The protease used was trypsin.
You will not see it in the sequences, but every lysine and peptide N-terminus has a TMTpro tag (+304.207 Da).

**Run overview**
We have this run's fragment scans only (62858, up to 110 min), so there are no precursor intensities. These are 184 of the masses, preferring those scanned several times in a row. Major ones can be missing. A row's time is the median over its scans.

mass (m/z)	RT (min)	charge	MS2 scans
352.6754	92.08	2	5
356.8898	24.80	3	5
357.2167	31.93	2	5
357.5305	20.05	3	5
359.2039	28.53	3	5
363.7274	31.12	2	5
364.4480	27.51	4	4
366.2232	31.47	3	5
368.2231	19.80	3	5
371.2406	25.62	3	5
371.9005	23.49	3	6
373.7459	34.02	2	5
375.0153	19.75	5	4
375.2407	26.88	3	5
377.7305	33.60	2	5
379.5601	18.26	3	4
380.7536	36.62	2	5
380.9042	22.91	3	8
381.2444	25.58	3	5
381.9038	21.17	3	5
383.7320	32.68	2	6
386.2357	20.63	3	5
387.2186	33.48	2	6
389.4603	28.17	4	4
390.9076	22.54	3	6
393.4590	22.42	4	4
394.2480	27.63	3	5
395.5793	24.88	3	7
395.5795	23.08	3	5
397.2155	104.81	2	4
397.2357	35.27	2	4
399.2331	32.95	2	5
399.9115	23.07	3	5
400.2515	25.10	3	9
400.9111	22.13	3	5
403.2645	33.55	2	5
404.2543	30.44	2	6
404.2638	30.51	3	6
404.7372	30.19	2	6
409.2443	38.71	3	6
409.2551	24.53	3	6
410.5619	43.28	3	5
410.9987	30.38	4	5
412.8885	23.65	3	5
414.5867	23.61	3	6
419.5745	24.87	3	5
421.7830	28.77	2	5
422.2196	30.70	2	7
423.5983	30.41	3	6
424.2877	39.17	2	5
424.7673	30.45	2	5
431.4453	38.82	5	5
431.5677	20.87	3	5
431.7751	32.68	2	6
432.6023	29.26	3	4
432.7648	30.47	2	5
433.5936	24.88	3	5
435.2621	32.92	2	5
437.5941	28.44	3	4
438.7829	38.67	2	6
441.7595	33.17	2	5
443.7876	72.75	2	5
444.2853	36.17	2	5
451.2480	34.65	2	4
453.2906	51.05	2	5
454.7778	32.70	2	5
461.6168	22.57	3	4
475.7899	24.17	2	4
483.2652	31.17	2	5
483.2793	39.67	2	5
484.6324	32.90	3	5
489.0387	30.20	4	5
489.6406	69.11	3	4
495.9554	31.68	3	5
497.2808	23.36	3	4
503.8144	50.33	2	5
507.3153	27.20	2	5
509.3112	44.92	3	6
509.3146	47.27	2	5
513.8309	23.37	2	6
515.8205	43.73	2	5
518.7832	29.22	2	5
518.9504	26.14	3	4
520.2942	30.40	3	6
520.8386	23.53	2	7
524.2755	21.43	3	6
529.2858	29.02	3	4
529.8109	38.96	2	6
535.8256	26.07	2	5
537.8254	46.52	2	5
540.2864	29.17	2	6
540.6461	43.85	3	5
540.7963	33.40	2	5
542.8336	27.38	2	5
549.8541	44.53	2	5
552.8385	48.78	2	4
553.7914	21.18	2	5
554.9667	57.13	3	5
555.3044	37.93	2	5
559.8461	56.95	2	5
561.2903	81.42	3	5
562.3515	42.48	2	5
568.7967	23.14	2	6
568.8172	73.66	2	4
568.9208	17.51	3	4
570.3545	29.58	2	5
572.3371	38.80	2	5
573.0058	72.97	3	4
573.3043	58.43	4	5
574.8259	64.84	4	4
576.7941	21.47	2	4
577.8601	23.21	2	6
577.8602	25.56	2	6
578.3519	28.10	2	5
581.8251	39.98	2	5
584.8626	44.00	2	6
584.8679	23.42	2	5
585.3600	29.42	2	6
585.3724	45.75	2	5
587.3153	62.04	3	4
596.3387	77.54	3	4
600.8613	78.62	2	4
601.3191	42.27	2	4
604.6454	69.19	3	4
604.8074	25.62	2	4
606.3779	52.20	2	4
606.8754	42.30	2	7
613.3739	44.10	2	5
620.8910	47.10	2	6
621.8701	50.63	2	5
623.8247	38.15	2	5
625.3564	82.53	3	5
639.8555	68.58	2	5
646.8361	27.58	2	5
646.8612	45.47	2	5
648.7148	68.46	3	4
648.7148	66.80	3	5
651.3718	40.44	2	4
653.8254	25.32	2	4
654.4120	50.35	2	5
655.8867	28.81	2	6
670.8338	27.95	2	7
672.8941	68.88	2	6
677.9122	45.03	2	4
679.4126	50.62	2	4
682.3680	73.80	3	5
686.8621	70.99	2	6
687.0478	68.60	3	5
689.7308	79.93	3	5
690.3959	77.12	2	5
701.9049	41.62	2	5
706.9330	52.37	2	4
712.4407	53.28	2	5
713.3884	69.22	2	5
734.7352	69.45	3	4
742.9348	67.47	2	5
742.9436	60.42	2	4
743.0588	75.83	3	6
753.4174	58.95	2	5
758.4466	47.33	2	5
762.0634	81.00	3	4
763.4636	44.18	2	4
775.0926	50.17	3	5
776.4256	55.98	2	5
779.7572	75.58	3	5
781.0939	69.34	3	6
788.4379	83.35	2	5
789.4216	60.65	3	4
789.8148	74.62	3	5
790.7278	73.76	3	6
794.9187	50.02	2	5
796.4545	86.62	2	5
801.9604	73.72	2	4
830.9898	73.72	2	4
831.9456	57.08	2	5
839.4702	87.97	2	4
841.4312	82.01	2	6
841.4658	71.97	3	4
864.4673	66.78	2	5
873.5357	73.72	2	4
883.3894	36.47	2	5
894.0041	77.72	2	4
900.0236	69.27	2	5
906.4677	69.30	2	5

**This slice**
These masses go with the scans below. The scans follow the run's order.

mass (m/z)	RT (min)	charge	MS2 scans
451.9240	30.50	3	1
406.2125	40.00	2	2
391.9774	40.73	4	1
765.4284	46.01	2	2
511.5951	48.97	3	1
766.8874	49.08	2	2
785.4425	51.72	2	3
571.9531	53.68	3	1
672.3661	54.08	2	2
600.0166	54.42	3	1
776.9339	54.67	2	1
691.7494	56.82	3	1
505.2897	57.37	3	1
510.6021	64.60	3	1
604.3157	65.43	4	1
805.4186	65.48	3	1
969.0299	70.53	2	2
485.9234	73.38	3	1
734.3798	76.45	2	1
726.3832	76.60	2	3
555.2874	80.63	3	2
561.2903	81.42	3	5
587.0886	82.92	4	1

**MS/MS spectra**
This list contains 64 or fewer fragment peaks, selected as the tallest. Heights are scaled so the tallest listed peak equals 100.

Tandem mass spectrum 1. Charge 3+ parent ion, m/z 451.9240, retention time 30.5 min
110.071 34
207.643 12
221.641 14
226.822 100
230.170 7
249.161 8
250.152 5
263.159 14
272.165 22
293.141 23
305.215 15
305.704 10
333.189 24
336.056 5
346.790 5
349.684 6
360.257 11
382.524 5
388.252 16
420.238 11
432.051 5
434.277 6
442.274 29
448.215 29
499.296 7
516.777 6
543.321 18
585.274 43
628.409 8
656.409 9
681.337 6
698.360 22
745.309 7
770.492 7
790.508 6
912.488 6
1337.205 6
Ions assigned: 333.189: y3 +ASR | 448.215: y4 +D | 585.274: y5 +H | 293.141: y5^2 | 698.360: y6 +L | 349.684: y6^2 | 912.488: y8 +TL | 442.274: b1 +H | 221.641: b1^2 | 543.321: b2 +T | 272.165: b2^2 | 656.409: b3 +L | 681.337: y6-17 | 263.159: b2-18^2 | 628.409: a3 | 110.071: immonium H | 305.215: intact tag
Best candidate: HTLLHDASR
Chance of being right: 99%
Other contenders: none found

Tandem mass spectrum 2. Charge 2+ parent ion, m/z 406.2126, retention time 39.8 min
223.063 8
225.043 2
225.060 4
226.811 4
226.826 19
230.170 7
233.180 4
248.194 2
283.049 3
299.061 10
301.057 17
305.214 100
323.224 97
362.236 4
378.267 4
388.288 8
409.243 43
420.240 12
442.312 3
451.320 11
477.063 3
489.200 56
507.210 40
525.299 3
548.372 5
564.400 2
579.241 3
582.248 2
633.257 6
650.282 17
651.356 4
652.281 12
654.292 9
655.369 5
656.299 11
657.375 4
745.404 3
Ions assigned: -
Best candidate: not identified

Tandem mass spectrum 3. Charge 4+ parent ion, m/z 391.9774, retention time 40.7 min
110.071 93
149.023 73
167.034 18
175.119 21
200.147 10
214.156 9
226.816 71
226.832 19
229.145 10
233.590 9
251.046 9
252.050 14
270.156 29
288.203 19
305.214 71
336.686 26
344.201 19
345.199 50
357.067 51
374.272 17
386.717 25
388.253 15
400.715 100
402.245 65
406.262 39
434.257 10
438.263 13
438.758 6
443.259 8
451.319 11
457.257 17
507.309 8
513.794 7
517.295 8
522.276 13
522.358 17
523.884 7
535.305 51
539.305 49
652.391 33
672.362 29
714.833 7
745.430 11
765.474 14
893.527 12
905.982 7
Ions assigned: 175.119: y1 +R | 288.203: y2 +L | 402.245: y3 +N | 539.305: y4 +H | 270.156: y4^2 | 652.391: y5 +L | 765.474: y6 +I | 893.527: y7 +Q | 344.201: y8^3 +H | 406.262: b1 +T | 535.305: b2 +E | 672.362: b3 +H | 336.686: b3^2 | 400.715: b4^2 +Q | 457.257: b5^2 +I | 513.794: b6^2 +L | 522.276: y4-17 | 438.758: y7-17^2 | 517.295: b2-18 | 507.309: a2 | 110.071: immonium H | 305.214: intact tag
Best candidate: TEHQILHNLR
Chance of being right: 99%
Other contenders: none found

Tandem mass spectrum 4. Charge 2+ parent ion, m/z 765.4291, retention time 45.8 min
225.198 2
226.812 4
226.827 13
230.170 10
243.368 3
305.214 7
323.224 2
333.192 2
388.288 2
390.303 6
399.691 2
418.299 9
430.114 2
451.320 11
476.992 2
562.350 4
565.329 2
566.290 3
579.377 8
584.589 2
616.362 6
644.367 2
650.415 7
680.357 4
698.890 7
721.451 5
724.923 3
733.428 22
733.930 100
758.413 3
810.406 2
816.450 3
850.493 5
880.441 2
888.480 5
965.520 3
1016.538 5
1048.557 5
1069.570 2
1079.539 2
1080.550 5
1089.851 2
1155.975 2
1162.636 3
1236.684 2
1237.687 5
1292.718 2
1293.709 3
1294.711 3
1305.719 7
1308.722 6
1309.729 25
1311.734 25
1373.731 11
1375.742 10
Ions assigned: 451.320: y1 +K | 579.377: y2 +Q | 650.415: y3 +A | 721.451: y4 +A | 850.493: y5 +E | 965.520: y6 +D | 418.299: b1 +L | 565.329: b2 +M[+15.9949] | 680.357: b3 +D | 880.441: b5 +EA | 1079.539: b7 +AQ | 562.350: y2-17 | 1048.557: y7-64 | 616.362: b3-64 | 390.303: a1 | 733.428: precursor-64^2 | 305.214: intact tag
Best candidate: LM[+15.9949]DEAAQK
Chance of being right: 99%
Other contenders: none found

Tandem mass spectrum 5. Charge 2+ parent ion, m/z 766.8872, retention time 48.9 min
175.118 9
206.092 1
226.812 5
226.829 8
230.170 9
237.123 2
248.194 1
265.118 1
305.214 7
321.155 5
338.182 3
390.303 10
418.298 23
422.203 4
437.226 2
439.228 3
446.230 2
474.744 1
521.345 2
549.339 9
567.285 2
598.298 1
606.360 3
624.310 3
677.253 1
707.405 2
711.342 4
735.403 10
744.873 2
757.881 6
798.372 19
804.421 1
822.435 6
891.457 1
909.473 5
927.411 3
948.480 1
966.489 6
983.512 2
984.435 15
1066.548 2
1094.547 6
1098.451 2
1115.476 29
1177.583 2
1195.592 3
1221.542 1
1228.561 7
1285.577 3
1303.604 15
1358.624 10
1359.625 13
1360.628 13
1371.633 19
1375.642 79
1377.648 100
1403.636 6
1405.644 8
Ions assigned: 175.118: y1 +R | 338.182: y2 +Y | 439.228: y3 +T | 567.285: y4 +Q | 624.310: y5 +G | 711.342: y6 +S | 798.372: y7 +S | 927.411: y8 +E | 984.435: y9 +G | 1115.476: y10 +M | 418.298: b1 +L | 549.339: b2 +M | 606.360: b3 +G | 735.403: b4 +E | 822.435: b5 +S | 909.473: b6 +S | 966.489: b7 +G | 1094.547: b8 +Q | 1195.592: b9 +T | 321.155: y2-17 | 422.203: y3-17 | 1098.451: y10-17 | 804.421: b5-18 | 891.457: b6-18 | 948.480: b7-18 | 1177.583: b9-18 | 390.303: a1 | 521.345: a2 | 707.405: a4 | 1066.548: a8 | 757.881: precursor-18^2 | 305.214: intact tag
Best candidate: LMGESSGQTYR
Chance of being right: 99%
Other contenders: none found

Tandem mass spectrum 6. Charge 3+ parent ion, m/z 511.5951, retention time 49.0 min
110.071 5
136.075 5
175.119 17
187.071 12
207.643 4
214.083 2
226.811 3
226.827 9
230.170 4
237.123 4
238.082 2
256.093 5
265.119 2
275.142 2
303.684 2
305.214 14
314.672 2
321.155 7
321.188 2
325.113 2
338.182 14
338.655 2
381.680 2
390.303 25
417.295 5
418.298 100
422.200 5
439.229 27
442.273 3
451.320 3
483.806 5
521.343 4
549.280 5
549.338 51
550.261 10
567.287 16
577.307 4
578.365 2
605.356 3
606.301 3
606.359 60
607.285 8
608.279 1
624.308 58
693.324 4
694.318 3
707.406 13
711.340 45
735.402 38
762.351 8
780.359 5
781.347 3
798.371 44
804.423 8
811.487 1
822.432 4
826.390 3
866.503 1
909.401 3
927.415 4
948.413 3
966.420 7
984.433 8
Same neutral mass as scan 5, in a different charge state and at about the same time. The peaks in common include scan 5's y2, y3, y4, y5, y6, y7, y8 and y9.
Ions assigned: 175.119: y1 +R | 338.182: y2 +Y | 439.229: y3 +T | 567.287: y4 +Q | 624.308: y5 +G | 711.340: y6 +S | 798.371: y7 +S | 927.415: y8 +E | 984.433: y9 +G | 418.298: b1 +L | 549.338: b2 +M | 606.359: b3 +G | 735.402: b4 +E | 822.432: b5 +S | 321.155: y2-17 | 422.200: y3-17 | 549.280: y4-18 | 550.261: y4-17 | 275.142: y4-18^2 | 606.301: y5-18 | 607.285: y5-17 | 693.324: y6-18 | 694.318: y6-17 | 780.359: y7-18 | 781.347: y7-17 | 909.401: y8-18 | 966.420: y9-18 | 804.423: b5-18 | 390.303: a1 | 521.343: a2 | 578.365: a3 | 707.406: a4 | 187.071: internal GE | 237.123: internal TY-28 | 265.119: internal TY | 136.075: immonium Y | 305.214: intact tag
Best candidate: LMGESSGQTYR
Chance of being right: 99%
Other contenders: none found

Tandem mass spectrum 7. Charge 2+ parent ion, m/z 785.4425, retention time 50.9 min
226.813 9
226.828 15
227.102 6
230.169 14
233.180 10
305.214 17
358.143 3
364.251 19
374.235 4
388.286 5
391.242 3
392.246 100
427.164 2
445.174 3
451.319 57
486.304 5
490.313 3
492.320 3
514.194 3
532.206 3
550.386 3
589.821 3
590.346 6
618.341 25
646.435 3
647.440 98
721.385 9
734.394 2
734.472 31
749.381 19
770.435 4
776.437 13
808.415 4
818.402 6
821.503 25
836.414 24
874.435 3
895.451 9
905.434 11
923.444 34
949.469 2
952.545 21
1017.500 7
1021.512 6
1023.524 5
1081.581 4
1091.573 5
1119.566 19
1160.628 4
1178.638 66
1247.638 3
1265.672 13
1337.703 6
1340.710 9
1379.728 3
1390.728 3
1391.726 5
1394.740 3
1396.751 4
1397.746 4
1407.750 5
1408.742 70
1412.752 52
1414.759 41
Ions assigned: 451.319: y1 +K | 550.386: y2 +V | 647.440: y3 +P | 734.472: y4 +S | 821.503: y5 +S | 952.545: y6 +M | 1081.581: y7 +E | 1178.638: y8 +P | 589.821: y8^2 | 392.246: b1 +S | 618.341: b3 +PE | 749.381: b4 +M | 836.414: b5 +S | 923.444: b6 +S | 1119.566: b8 +PV | 1160.628: y8-18 | 818.402: b5-18 | 905.434: b6-18 | 364.251: a1 | 590.346: a3 | 721.385: a4 | 808.415: a5 | 895.451: a6 | 1091.573: a8 | 776.437: precursor-18^2 | 227.102: internal PE | 358.143: internal PEM | 445.174: internal PEMS | 532.206: internal PEMSS | 305.214: intact tag
Best candidate: SPEMSSPVK
Chance of being right: 99%
Other contenders: none found

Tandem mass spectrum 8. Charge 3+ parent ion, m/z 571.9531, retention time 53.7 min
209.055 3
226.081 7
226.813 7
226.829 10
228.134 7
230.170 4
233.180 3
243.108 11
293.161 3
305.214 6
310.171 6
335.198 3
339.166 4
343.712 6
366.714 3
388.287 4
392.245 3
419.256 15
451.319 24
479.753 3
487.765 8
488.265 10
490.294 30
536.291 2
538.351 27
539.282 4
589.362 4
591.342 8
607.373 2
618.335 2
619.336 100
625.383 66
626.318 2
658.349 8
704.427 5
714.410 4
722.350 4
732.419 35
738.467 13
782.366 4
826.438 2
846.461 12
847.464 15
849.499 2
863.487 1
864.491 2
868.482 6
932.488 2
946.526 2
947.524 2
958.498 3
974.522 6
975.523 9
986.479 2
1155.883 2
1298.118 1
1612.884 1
Ions assigned: 536.291: y4 | 722.350: y6 +AD | 932.488: y8 +PI | 392.245: b1 +S | 539.282: b2 +M[+15.9949] | 782.366: b4 +QD | 658.349: y6-64 | 305.214: intact tag
Best candidate: SM[+15.9949]QDPIADM[+15.9949]LTR
Chance of being right: 90%
Other contenders: none found

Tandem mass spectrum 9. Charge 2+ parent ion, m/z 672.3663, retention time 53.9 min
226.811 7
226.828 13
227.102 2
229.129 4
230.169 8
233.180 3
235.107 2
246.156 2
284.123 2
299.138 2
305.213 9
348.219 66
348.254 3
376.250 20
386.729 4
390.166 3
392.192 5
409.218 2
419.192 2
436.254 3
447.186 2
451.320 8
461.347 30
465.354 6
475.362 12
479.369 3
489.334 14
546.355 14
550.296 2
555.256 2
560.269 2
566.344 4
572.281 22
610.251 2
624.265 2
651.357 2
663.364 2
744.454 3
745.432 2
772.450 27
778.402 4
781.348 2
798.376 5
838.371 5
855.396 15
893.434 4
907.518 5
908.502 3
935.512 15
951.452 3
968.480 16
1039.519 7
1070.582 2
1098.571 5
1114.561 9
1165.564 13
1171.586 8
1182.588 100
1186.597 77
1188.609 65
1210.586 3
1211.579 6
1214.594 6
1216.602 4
Ions assigned: 246.156: y2 +AR | 409.218: y3 +Y | 572.281: y4 +Y | 798.376: y6 +PE | 855.396: y7 +G | 968.480: y8 +L | 376.250: b1 +A | 489.334: b2 +L | 546.355: b3 +G | 772.450: b5 +PE | 935.512: b6 +Y | 1098.571: b7 +Y | 229.129: y2-17 | 392.192: y3-17 | 555.256: y4-17 | 781.348: y6-17 | 838.371: y7-17 | 419.192: y7-18^2 | 951.452: y8-17 | 348.254: a1 | 744.454: a5 | 907.518: a6 | 1070.582: a7 | 663.364: precursor-18^2 | 284.123: internal GPE | 390.166: internal PEY | 447.186: internal GPEY | 624.265: internal PEYYA | 305.213: intact tag
Best candidate: ALGPEYYAR
Chance of being right: 99%
Other contenders: none found

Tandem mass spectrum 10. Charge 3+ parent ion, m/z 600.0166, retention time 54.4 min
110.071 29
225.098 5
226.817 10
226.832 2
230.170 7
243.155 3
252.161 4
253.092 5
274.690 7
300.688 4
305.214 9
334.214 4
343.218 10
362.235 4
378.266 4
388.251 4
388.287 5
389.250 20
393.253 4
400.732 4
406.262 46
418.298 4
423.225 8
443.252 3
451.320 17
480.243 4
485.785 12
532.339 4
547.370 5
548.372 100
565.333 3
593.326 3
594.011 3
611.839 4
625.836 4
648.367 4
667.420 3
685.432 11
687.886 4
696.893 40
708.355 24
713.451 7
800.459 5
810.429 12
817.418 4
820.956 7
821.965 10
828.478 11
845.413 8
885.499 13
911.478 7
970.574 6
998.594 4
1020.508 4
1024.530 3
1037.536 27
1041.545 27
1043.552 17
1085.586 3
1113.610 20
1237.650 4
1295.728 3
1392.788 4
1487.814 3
Ions assigned: 451.320: y1 +K | 548.372: y2 +P | 274.690: y2^2 | 685.432: y3 +H | 343.218: y3^2 | 800.459: y4 +D | 400.732: y4^2 | 485.785: y6^2 +GI | 1085.586: y7 +D | 1295.728: y9 +PI | 648.367: y9^2 | 1392.788: y10 +P | 696.893: y10^2 | 406.262: b1 +T | 713.451: b4 +PPI | 828.478: b5 +D | 885.499: b6 +G | 1113.610: b8 +ID | 625.836: b9^2 +H | 667.420: y3-18 | 687.886: y10-18^2 | 378.266: a1 | 594.011: precursor-18^3 | 225.098: internal DH-28 | 253.092: internal DH | 423.225: internal PPID | 480.243: internal PPIDG | 593.326: internal PPIDGI | 110.071: immonium H | 305.214: intact tag
Best candidate: TPPIDGIDHPK
Chance of being right: 99%
Other contenders: none found

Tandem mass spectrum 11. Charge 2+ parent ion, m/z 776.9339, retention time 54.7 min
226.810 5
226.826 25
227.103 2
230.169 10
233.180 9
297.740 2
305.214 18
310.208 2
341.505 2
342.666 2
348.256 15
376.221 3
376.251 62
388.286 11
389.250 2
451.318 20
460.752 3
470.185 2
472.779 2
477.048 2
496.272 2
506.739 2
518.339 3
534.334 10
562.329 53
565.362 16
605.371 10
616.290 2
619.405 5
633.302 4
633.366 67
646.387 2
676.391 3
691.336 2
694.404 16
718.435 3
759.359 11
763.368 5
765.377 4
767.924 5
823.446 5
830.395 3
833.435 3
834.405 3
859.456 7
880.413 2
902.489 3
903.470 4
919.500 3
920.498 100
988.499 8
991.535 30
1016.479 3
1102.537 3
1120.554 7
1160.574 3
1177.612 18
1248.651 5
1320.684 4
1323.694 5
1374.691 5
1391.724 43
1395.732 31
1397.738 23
Ions assigned: 451.318: y1 +K | 565.362: y2 +N | 694.404: y3 +E | 823.446: y4 +E | 920.498: y5 +P | 460.752: y5^2 | 991.535: y6 +A | 496.272: y6^2 | 1177.612: y7 +W | 376.251: b1 +A | 562.329: b2 +W | 633.366: b3 +A | 859.456: b5 +PE | 988.499: b6 +E | 1102.537: b7 +N | 676.391: y3-18 | 902.489: y5-18 | 903.470: y5-17 | 348.256: a1 | 534.334: a2 | 605.371: a3 | 767.924: precursor-18^2 | 227.103: internal PE | 470.185: internal PEEN | 305.214: intact tag
Best candidate: AWAPEENK
Chance of being right: 99%
Other contenders: none found

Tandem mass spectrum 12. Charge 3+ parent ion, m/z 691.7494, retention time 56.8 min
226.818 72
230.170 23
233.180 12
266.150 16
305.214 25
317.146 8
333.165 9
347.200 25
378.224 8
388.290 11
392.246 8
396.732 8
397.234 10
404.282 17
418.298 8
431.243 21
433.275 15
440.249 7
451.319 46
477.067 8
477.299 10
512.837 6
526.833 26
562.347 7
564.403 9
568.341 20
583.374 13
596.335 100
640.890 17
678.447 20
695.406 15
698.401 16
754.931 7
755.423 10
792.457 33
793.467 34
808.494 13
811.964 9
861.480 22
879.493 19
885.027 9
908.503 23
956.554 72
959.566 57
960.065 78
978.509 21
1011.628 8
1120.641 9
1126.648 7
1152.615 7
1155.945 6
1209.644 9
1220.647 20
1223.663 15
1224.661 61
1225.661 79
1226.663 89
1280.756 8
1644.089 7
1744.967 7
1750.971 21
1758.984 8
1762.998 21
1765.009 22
Ions assigned: 451.319: y1 +K | 564.403: y2 +L | 678.447: y3 +N | 793.467: y4 +D | 908.503: y5 +D | 1120.641: y7 +VI | 392.246: b1 +S | 477.299: b3^2 +EK | 526.833: b4^2 +V | 583.374: b5^2 +I | 640.890: b6^2 +D | 698.401: b7^2 +D | 755.423: b8^2 +N | 811.964: b9^2 +L | 305.214: intact tag
Best candidate: SEKVIDDNLK
Chance of being right: 99%
Other contenders: none found

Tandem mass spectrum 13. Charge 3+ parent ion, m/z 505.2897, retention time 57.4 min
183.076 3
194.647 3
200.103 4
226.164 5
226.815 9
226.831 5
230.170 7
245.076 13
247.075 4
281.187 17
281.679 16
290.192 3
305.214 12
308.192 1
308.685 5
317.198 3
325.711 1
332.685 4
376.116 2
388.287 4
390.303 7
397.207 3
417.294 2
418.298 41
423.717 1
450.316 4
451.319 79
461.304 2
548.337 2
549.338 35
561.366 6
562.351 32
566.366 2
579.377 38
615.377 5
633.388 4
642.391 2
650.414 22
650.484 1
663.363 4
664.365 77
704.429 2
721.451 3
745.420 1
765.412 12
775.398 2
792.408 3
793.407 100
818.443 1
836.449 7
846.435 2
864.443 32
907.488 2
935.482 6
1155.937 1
Against scan 4, the neutral mass is about 16.00 Da lighter. Shared peaks include that scan's b1, y1, y2, y3 and y4. Shifted by that mass: scan 4's b2 to 549.338, b3 to 664.365, b5 to 864.443.
Ions assigned: 451.319: y1 +K | 226.164: y1^2 | 579.377: y2 +Q | 290.192: y2^2 | 650.414: y3 +A | 325.711: y3^2 | 721.451: y4 +A | 418.298: b1 +L | 549.338: b2 +M | 664.365: b3 +D | 793.407: b4 +E | 864.443: b5 +A | 935.482: b6 +A | 561.366: y2-18 | 562.351: y2-17 | 281.679: y2-17^2 | 633.388: y3-17 | 317.198: y3-17^2 | 704.429: y4-17 | 775.398: b4-18 | 846.435: b5-18 | 390.303: a1 | 765.412: a4 | 836.449: a5 | 907.488: a6 | 200.103: internal AQ | 245.076: internal DE | 247.075: internal MD | 376.116: internal MDE | 305.214: intact tag
Best candidate: LMDEAAQK
Chance of being right: 99%
Other contenders: none found

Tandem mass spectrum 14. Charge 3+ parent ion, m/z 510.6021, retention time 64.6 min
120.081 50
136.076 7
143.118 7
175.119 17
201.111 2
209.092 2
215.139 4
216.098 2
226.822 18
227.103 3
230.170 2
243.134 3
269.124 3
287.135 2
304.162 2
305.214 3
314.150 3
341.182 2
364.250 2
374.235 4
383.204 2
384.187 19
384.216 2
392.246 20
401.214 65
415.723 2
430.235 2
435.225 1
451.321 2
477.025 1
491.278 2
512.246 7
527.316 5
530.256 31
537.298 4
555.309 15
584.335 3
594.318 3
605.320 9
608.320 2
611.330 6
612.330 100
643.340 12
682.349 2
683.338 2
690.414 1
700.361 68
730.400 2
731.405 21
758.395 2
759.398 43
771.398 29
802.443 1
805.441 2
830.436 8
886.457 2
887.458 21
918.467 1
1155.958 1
Ions assigned: 175.119: y1 +R | 304.162: y2 +E | 401.214: y3 +P | 201.111: y3^2 | 530.256: y4 +E | 643.340: y5 +L | 700.361: y6 +G | 771.398: y7 +A | 918.467: y8 +F | 392.246: b1 +S | 555.309: b2 +Y | 612.330: b3 +G | 759.398: b4 +F | 830.436: b5 +A | 887.458: b6 +G | 287.135: y2-17 | 383.204: y3-18 | 384.187: y3-17 | 512.246: y4-18 | 682.349: y6-18 | 683.338: y6-17 | 537.298: b2-18 | 594.318: b3-18 | 364.250: a1 | 527.316: a2 | 584.335: a3 | 731.405: a4 | 802.443: a5 | 209.092: internal EP-18 | 215.139: internal LE-28 | 227.103: internal EP | 243.134: internal LE | 120.081: immonium F | 136.076: immonium Y | 305.214: intact tag
Best candidate: SYGFAGLEPER
Chance of being right: 99%
Other contenders: none found

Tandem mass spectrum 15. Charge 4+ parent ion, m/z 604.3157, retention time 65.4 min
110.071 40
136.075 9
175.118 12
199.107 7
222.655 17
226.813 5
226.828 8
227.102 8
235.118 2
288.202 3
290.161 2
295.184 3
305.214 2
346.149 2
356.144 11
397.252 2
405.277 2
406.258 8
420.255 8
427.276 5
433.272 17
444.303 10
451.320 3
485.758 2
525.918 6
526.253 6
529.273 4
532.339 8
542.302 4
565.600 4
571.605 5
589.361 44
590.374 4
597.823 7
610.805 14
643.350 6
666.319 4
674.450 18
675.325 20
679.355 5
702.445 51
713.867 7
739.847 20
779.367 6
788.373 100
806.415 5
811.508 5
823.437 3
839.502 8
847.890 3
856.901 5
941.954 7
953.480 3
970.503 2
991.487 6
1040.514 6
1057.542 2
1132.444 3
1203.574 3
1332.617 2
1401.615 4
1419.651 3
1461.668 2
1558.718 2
Ions assigned: 175.118: y1 +R | 444.303: y3 +LR | 222.655: y3^2 | 823.437: y6 +YTD | 970.503: y7 +F | 485.758: y7^2 | 1057.542: y8 +S | 529.273: y8^2 | 610.805: y9^2 +Y | 675.325: y10^2 +E | 739.847: y11^2 +E | 788.373: y12^2 +P | 525.918: y12^3 | 856.901: y13^2 +H | 571.605: y13^3 | 941.954: y15^2 +GL | 991.487: y16^2 +V | 433.272: b1 +Q | 532.339: b2 +V | 589.361: b3 +G | 702.445: b4 +L | 839.502: b5 +H | 420.255: b5^2 | 597.823: b8^2 +PEE | 679.355: b9^2 +Y | 427.276: y3-17 | 542.302: y4-17 | 643.350: y5-17 | 806.415: y6-17 | 953.480: y7-17 | 1040.514: y8-17 | 1203.574: y9-17 | 1332.617: y10-17 | 666.319: y10-18^2 | 1461.668: y11-17 | 1558.718: y12-17 | 779.367: y12-18^2 | 847.890: y13-18^2 | 713.867: b10-18^2 | 405.277: a1 | 674.450: a4 | 811.508: a5 | 199.107: internal PE-28 | 227.102: internal PE | 235.118: internal HP | 356.144: internal PEE | 110.071: immonium H | 136.075: immonium Y | 305.214: intact tag | 526.253: y12^3 13C
Best candidate: QVGLHPEEYSFYTDLRR
Chance of being right: 99%
Other contenders: none found

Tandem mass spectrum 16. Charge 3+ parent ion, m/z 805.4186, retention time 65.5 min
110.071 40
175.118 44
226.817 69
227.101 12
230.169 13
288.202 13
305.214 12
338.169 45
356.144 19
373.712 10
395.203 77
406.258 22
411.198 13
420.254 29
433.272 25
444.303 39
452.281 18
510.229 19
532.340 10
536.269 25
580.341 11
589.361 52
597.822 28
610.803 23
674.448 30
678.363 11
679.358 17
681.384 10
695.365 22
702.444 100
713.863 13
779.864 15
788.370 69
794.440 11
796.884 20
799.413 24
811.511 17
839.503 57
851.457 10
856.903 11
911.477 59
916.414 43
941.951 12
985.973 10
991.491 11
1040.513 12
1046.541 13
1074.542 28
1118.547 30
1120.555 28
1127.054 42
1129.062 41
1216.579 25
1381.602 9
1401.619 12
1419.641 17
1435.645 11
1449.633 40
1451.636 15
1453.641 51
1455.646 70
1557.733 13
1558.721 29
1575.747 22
Same neutral mass as scan 15, at another charge and at about the same time. Recurring here: that scan's b9^2, y1, y3, y9^2, y12^2, y13^2, y15^2 and y16^2.
Ions assigned: 175.118: y1 +R | 444.303: y3 +LR | 610.803: y9^2 | 1575.747: y12 +PEE | 788.370: y12^2 | 856.903: y13^2 +H | 941.951: y15^2 +GL | 991.491: y16^2 +V | 433.272: b1 +Q | 532.340: b2 +V | 589.361: b3 +G | 702.444: b4 +L | 839.503: b5 +H | 420.254: b5^2 | 597.822: b8^2 +PEE | 679.358: b9^2 +Y | 985.973: b14^2 | 1120.555: b16^2 +LR | 1040.513: y8-17 | 1557.733: y12-18 | 1558.721: y12-17 | 779.864: y12-17^2 | 713.863: b10-18^2 | 674.448: a4 | 811.511: a5 | 799.413: precursor-18^3 | 227.101: internal PE | 356.144: internal PEE | 110.071: immonium H | 305.214: intact tag
Best candidate: QVGLHPEEYSFYTDLRR
Chance of being right: 99%
Other contenders: none found

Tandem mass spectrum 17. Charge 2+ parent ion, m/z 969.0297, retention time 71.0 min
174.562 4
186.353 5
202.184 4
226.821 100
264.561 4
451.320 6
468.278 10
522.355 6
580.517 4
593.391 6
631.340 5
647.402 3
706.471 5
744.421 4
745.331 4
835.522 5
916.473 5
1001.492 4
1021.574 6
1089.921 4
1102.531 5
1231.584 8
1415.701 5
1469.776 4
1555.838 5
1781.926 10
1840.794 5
Ions assigned: 451.320: y1 +K | 522.355: y2 +A | 593.391: y3 +A | 706.471: y4 +I | 835.522: y5 +E | 1021.574: y7 +AD | 1469.776: y11 | 468.278: b1 +Y | 631.340: b2 +Y | 744.421: b3 +L | 916.473: b5 +GN[+0.9840] | 1102.531: b7 +AD | 1231.584: b8 +E | 1415.701: b10 +IA
Best candidate: YYLGN[+0.9840]ADEIAAK
Chance of being right: 98%
Other contenders: none found

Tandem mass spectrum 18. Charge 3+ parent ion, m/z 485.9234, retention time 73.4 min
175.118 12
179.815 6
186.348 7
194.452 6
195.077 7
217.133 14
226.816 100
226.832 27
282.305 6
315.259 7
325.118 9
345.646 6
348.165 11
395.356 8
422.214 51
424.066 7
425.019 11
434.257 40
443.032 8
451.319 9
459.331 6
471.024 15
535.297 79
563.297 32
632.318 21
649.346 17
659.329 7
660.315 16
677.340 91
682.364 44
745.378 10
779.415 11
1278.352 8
Ions assigned: 175.118: y1 +R | 422.214: y3 +GW[+3.9949] | 535.297: y4 +L | 682.364: y5 +F | 779.415: y6 +P | 434.257: b1 +E | 563.297: b2 +E | 677.340: b3 +N | 348.165: y2-17 | 659.329: b3-18 | 660.315: b3-17 | 649.346: a3
Best candidate: EENPFLGW[+3.9949]R
Chance of being right: 90%
Other contenders: none found

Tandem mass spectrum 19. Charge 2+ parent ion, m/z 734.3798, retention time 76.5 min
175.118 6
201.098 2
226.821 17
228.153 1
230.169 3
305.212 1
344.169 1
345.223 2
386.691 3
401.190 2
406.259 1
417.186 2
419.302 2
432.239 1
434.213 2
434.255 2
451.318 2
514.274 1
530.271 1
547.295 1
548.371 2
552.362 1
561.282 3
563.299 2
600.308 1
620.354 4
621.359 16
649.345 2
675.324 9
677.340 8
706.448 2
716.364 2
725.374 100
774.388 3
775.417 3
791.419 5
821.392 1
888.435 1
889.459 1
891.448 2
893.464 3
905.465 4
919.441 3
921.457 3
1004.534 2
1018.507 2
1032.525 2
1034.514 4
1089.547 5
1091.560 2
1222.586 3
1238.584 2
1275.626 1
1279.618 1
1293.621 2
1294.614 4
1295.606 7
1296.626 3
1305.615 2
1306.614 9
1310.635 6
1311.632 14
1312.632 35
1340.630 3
Relative to scan 18, the neutral mass is about 12.00 Da heavier. Recurring here: that scan's b1, b2, b3 and y1. Moved by the same mass: that scan's y3 to 434.213, y4 to 547.295, y6 to 791.419.
Ions assigned: 175.118: y1 +R | 434.213: y3 +GW[+15.9949] | 547.295: y4 +L | 791.419: y6 +PF | 905.465: y7 +N | 1034.514: y8 +E | 434.255: b1 +E | 563.299: b2 +E | 677.340: b3 +N | 774.388: b4 +P | 921.457: b5 +F | 1091.560: b7 +LG | 1293.621: b8 +W[+15.9949] | 417.186: y3-17 | 530.271: y4-17 | 888.435: y7-17 | 1275.626: b8-18 | 406.259: a1 | 649.345: a3 | 893.464: a5 | 725.374: precursor-18^2 | 305.212: intact tag
Best candidate: EENPFLGW[+15.9949]R
Chance of being right: 80%
Other contenders: none found

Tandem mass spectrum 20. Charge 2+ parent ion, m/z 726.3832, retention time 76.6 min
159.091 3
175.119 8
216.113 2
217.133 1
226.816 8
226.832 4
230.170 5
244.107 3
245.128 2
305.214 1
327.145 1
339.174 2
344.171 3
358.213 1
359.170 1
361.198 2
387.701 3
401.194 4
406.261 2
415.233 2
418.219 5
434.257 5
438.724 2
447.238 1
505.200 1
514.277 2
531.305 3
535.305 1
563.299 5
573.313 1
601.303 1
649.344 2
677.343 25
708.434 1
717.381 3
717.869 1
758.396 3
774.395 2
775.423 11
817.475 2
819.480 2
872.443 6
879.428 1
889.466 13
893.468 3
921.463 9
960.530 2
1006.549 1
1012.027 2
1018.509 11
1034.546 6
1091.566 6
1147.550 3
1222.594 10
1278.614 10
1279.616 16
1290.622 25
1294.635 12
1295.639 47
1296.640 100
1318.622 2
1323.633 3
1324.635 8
Relative to scan 18, this peptide measures about 4.00 Da lighter. The peaks in common include scan 18's b1, b2, b3 and y1. Moved by the same mass: that scan's y3 to 418.219, y4 to 531.305, y6 to 775.423.
Ions assigned: 175.119: y1 +R | 361.198: y2 +W | 418.219: y3 +G | 531.305: y4 +L | 775.423: y6 +PF | 889.466: y7 +N | 1018.509: y8 +E | 434.257: b1 +E | 563.299: b2 +E | 677.343: b3 +N | 774.395: b4 +P | 921.463: b5 +F | 1034.546: b6 +L | 1091.566: b7 +G | 344.171: y2-17 | 401.194: y3-17 | 514.277: y4-17 | 758.396: y6-17 | 872.443: y7-17 | 406.261: a1 | 535.305: a2 | 649.344: a3 | 893.468: a5 | 1006.549: a6 | 717.381: precursor-18^2 | 717.869: precursor-17^2 | 358.213: internal PFL | 359.170: internal NPF | 415.233: internal PFLG | 159.091: immonium W | 305.214: intact tag
Best candidate: EENPFLGWR
Chance of being right: 99%
Other contenders: none found

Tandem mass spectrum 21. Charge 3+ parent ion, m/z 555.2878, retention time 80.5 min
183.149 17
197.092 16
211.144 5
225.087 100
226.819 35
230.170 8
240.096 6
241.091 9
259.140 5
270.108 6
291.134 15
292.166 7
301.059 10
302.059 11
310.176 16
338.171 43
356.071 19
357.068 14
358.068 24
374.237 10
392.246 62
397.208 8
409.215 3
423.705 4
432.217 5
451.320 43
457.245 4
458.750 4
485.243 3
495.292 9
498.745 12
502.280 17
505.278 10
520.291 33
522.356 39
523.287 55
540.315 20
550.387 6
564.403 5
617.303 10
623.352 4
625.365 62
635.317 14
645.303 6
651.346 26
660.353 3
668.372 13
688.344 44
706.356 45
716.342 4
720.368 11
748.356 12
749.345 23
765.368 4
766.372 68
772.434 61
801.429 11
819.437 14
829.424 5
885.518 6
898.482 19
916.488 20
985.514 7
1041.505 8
Ions assigned: -
Best candidate: unknown

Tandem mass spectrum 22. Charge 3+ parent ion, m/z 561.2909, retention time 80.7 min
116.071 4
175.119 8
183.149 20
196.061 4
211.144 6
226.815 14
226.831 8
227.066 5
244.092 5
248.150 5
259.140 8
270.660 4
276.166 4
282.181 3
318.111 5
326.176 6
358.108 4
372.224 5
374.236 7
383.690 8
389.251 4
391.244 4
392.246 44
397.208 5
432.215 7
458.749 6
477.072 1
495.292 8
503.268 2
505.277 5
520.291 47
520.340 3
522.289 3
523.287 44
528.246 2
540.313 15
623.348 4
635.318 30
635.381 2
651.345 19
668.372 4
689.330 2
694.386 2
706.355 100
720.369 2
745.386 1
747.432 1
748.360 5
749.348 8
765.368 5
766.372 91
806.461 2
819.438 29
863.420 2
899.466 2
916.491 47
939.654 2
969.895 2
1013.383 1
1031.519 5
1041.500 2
Ions assigned: 175.119: y1 +R | 276.166: y2 +T | 389.251: y3 +L | 520.291: y4 +M | 635.318: y5 +D | 706.355: y6 +A | 819.438: y7 +I | 916.491: y8 +P | 458.749: y8^2 | 1031.519: y9 +D | 392.246: b1 +S | 523.287: b2 +M | 651.345: b3 +Q | 766.372: b4 +D | 863.420: b5 +P | 259.140: y2-17 | 372.224: y3-17 | 503.268: y4-17 | 689.330: y6-17 | 899.466: y8-17 | 505.277: b2-18 | 748.360: b4-18 | 749.348: b4-17 | 495.292: a2 | 623.348: a3 | 183.149: internal PI-28 | 211.144: internal PI | 244.092: internal QD | 282.181: internal PIA | 318.111: internal ADM | 397.208: internal DPIA | 528.246: internal PIADM
Best candidate: SMQDPIADMLTR
Chance of being right: 99%
Other contenders: none found

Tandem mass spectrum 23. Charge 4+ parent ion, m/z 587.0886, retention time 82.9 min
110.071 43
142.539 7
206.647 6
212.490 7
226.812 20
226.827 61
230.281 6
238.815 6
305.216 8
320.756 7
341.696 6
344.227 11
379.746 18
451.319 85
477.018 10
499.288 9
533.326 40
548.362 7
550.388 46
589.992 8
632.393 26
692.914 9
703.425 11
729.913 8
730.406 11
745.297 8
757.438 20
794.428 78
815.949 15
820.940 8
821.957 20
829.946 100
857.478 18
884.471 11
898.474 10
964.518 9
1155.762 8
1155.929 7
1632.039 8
Ions assigned: 451.319: y1 +K | 550.388: y2 +V | 344.227: y3^2 +H | 379.746: y4^2 +A | 692.914: y9^2 | 757.438: y10^2 +E | 821.957: y11^2 +E | 857.478: y12^2 +A | 964.518: y14^2 +DV | 533.326: b2 +ID | 632.393: b3 +V | 703.425: b4 +A | 729.913: b10^2 | 794.428: b11^2 +E | 829.946: b12^2 +A | 898.474: b13^2 +H | 820.940: b12-18^2 | 110.071: immonium H | 305.216: intact tag
Best candidate: IDVAEELDRLEAHVK
Chance of being right: 99%
Other contenders: none found

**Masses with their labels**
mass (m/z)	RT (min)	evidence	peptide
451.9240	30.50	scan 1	HTLLHDASR
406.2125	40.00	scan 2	unassigned
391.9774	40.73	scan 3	TEHQILHNLR
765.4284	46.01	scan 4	LM[+15.9949]DEAAQK
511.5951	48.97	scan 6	LMGESSGQTYR
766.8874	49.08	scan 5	LMGESSGQTYR
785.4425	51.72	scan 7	SPEMSSPVK
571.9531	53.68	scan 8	SM[+15.9949]QDPIADM[+15.9949]LTR
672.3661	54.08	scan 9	ALGPEYYAR
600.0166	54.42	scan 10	TPPIDGIDHPK
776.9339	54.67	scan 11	AWAPEENK
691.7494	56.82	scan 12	SEKVIDDNLK
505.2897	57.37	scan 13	LMDEAAQK
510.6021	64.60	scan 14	SYGFAGLEPER
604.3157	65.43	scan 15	QVGLHPEEYSFYTDLRR
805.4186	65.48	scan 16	QVGLHPEEYSFYTDLRR
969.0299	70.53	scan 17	YYLGN[+0.9840]ADEIAAK
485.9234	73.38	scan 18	EENPFLGW[+3.9949]R
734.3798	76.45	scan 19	EENPFLGW[+15.9949]R (uncertain)
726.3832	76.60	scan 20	EENPFLGWR
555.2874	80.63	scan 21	unassigned
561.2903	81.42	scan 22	SMQDPIADMLTR
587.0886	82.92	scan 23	IDVAEELDRLEAHVK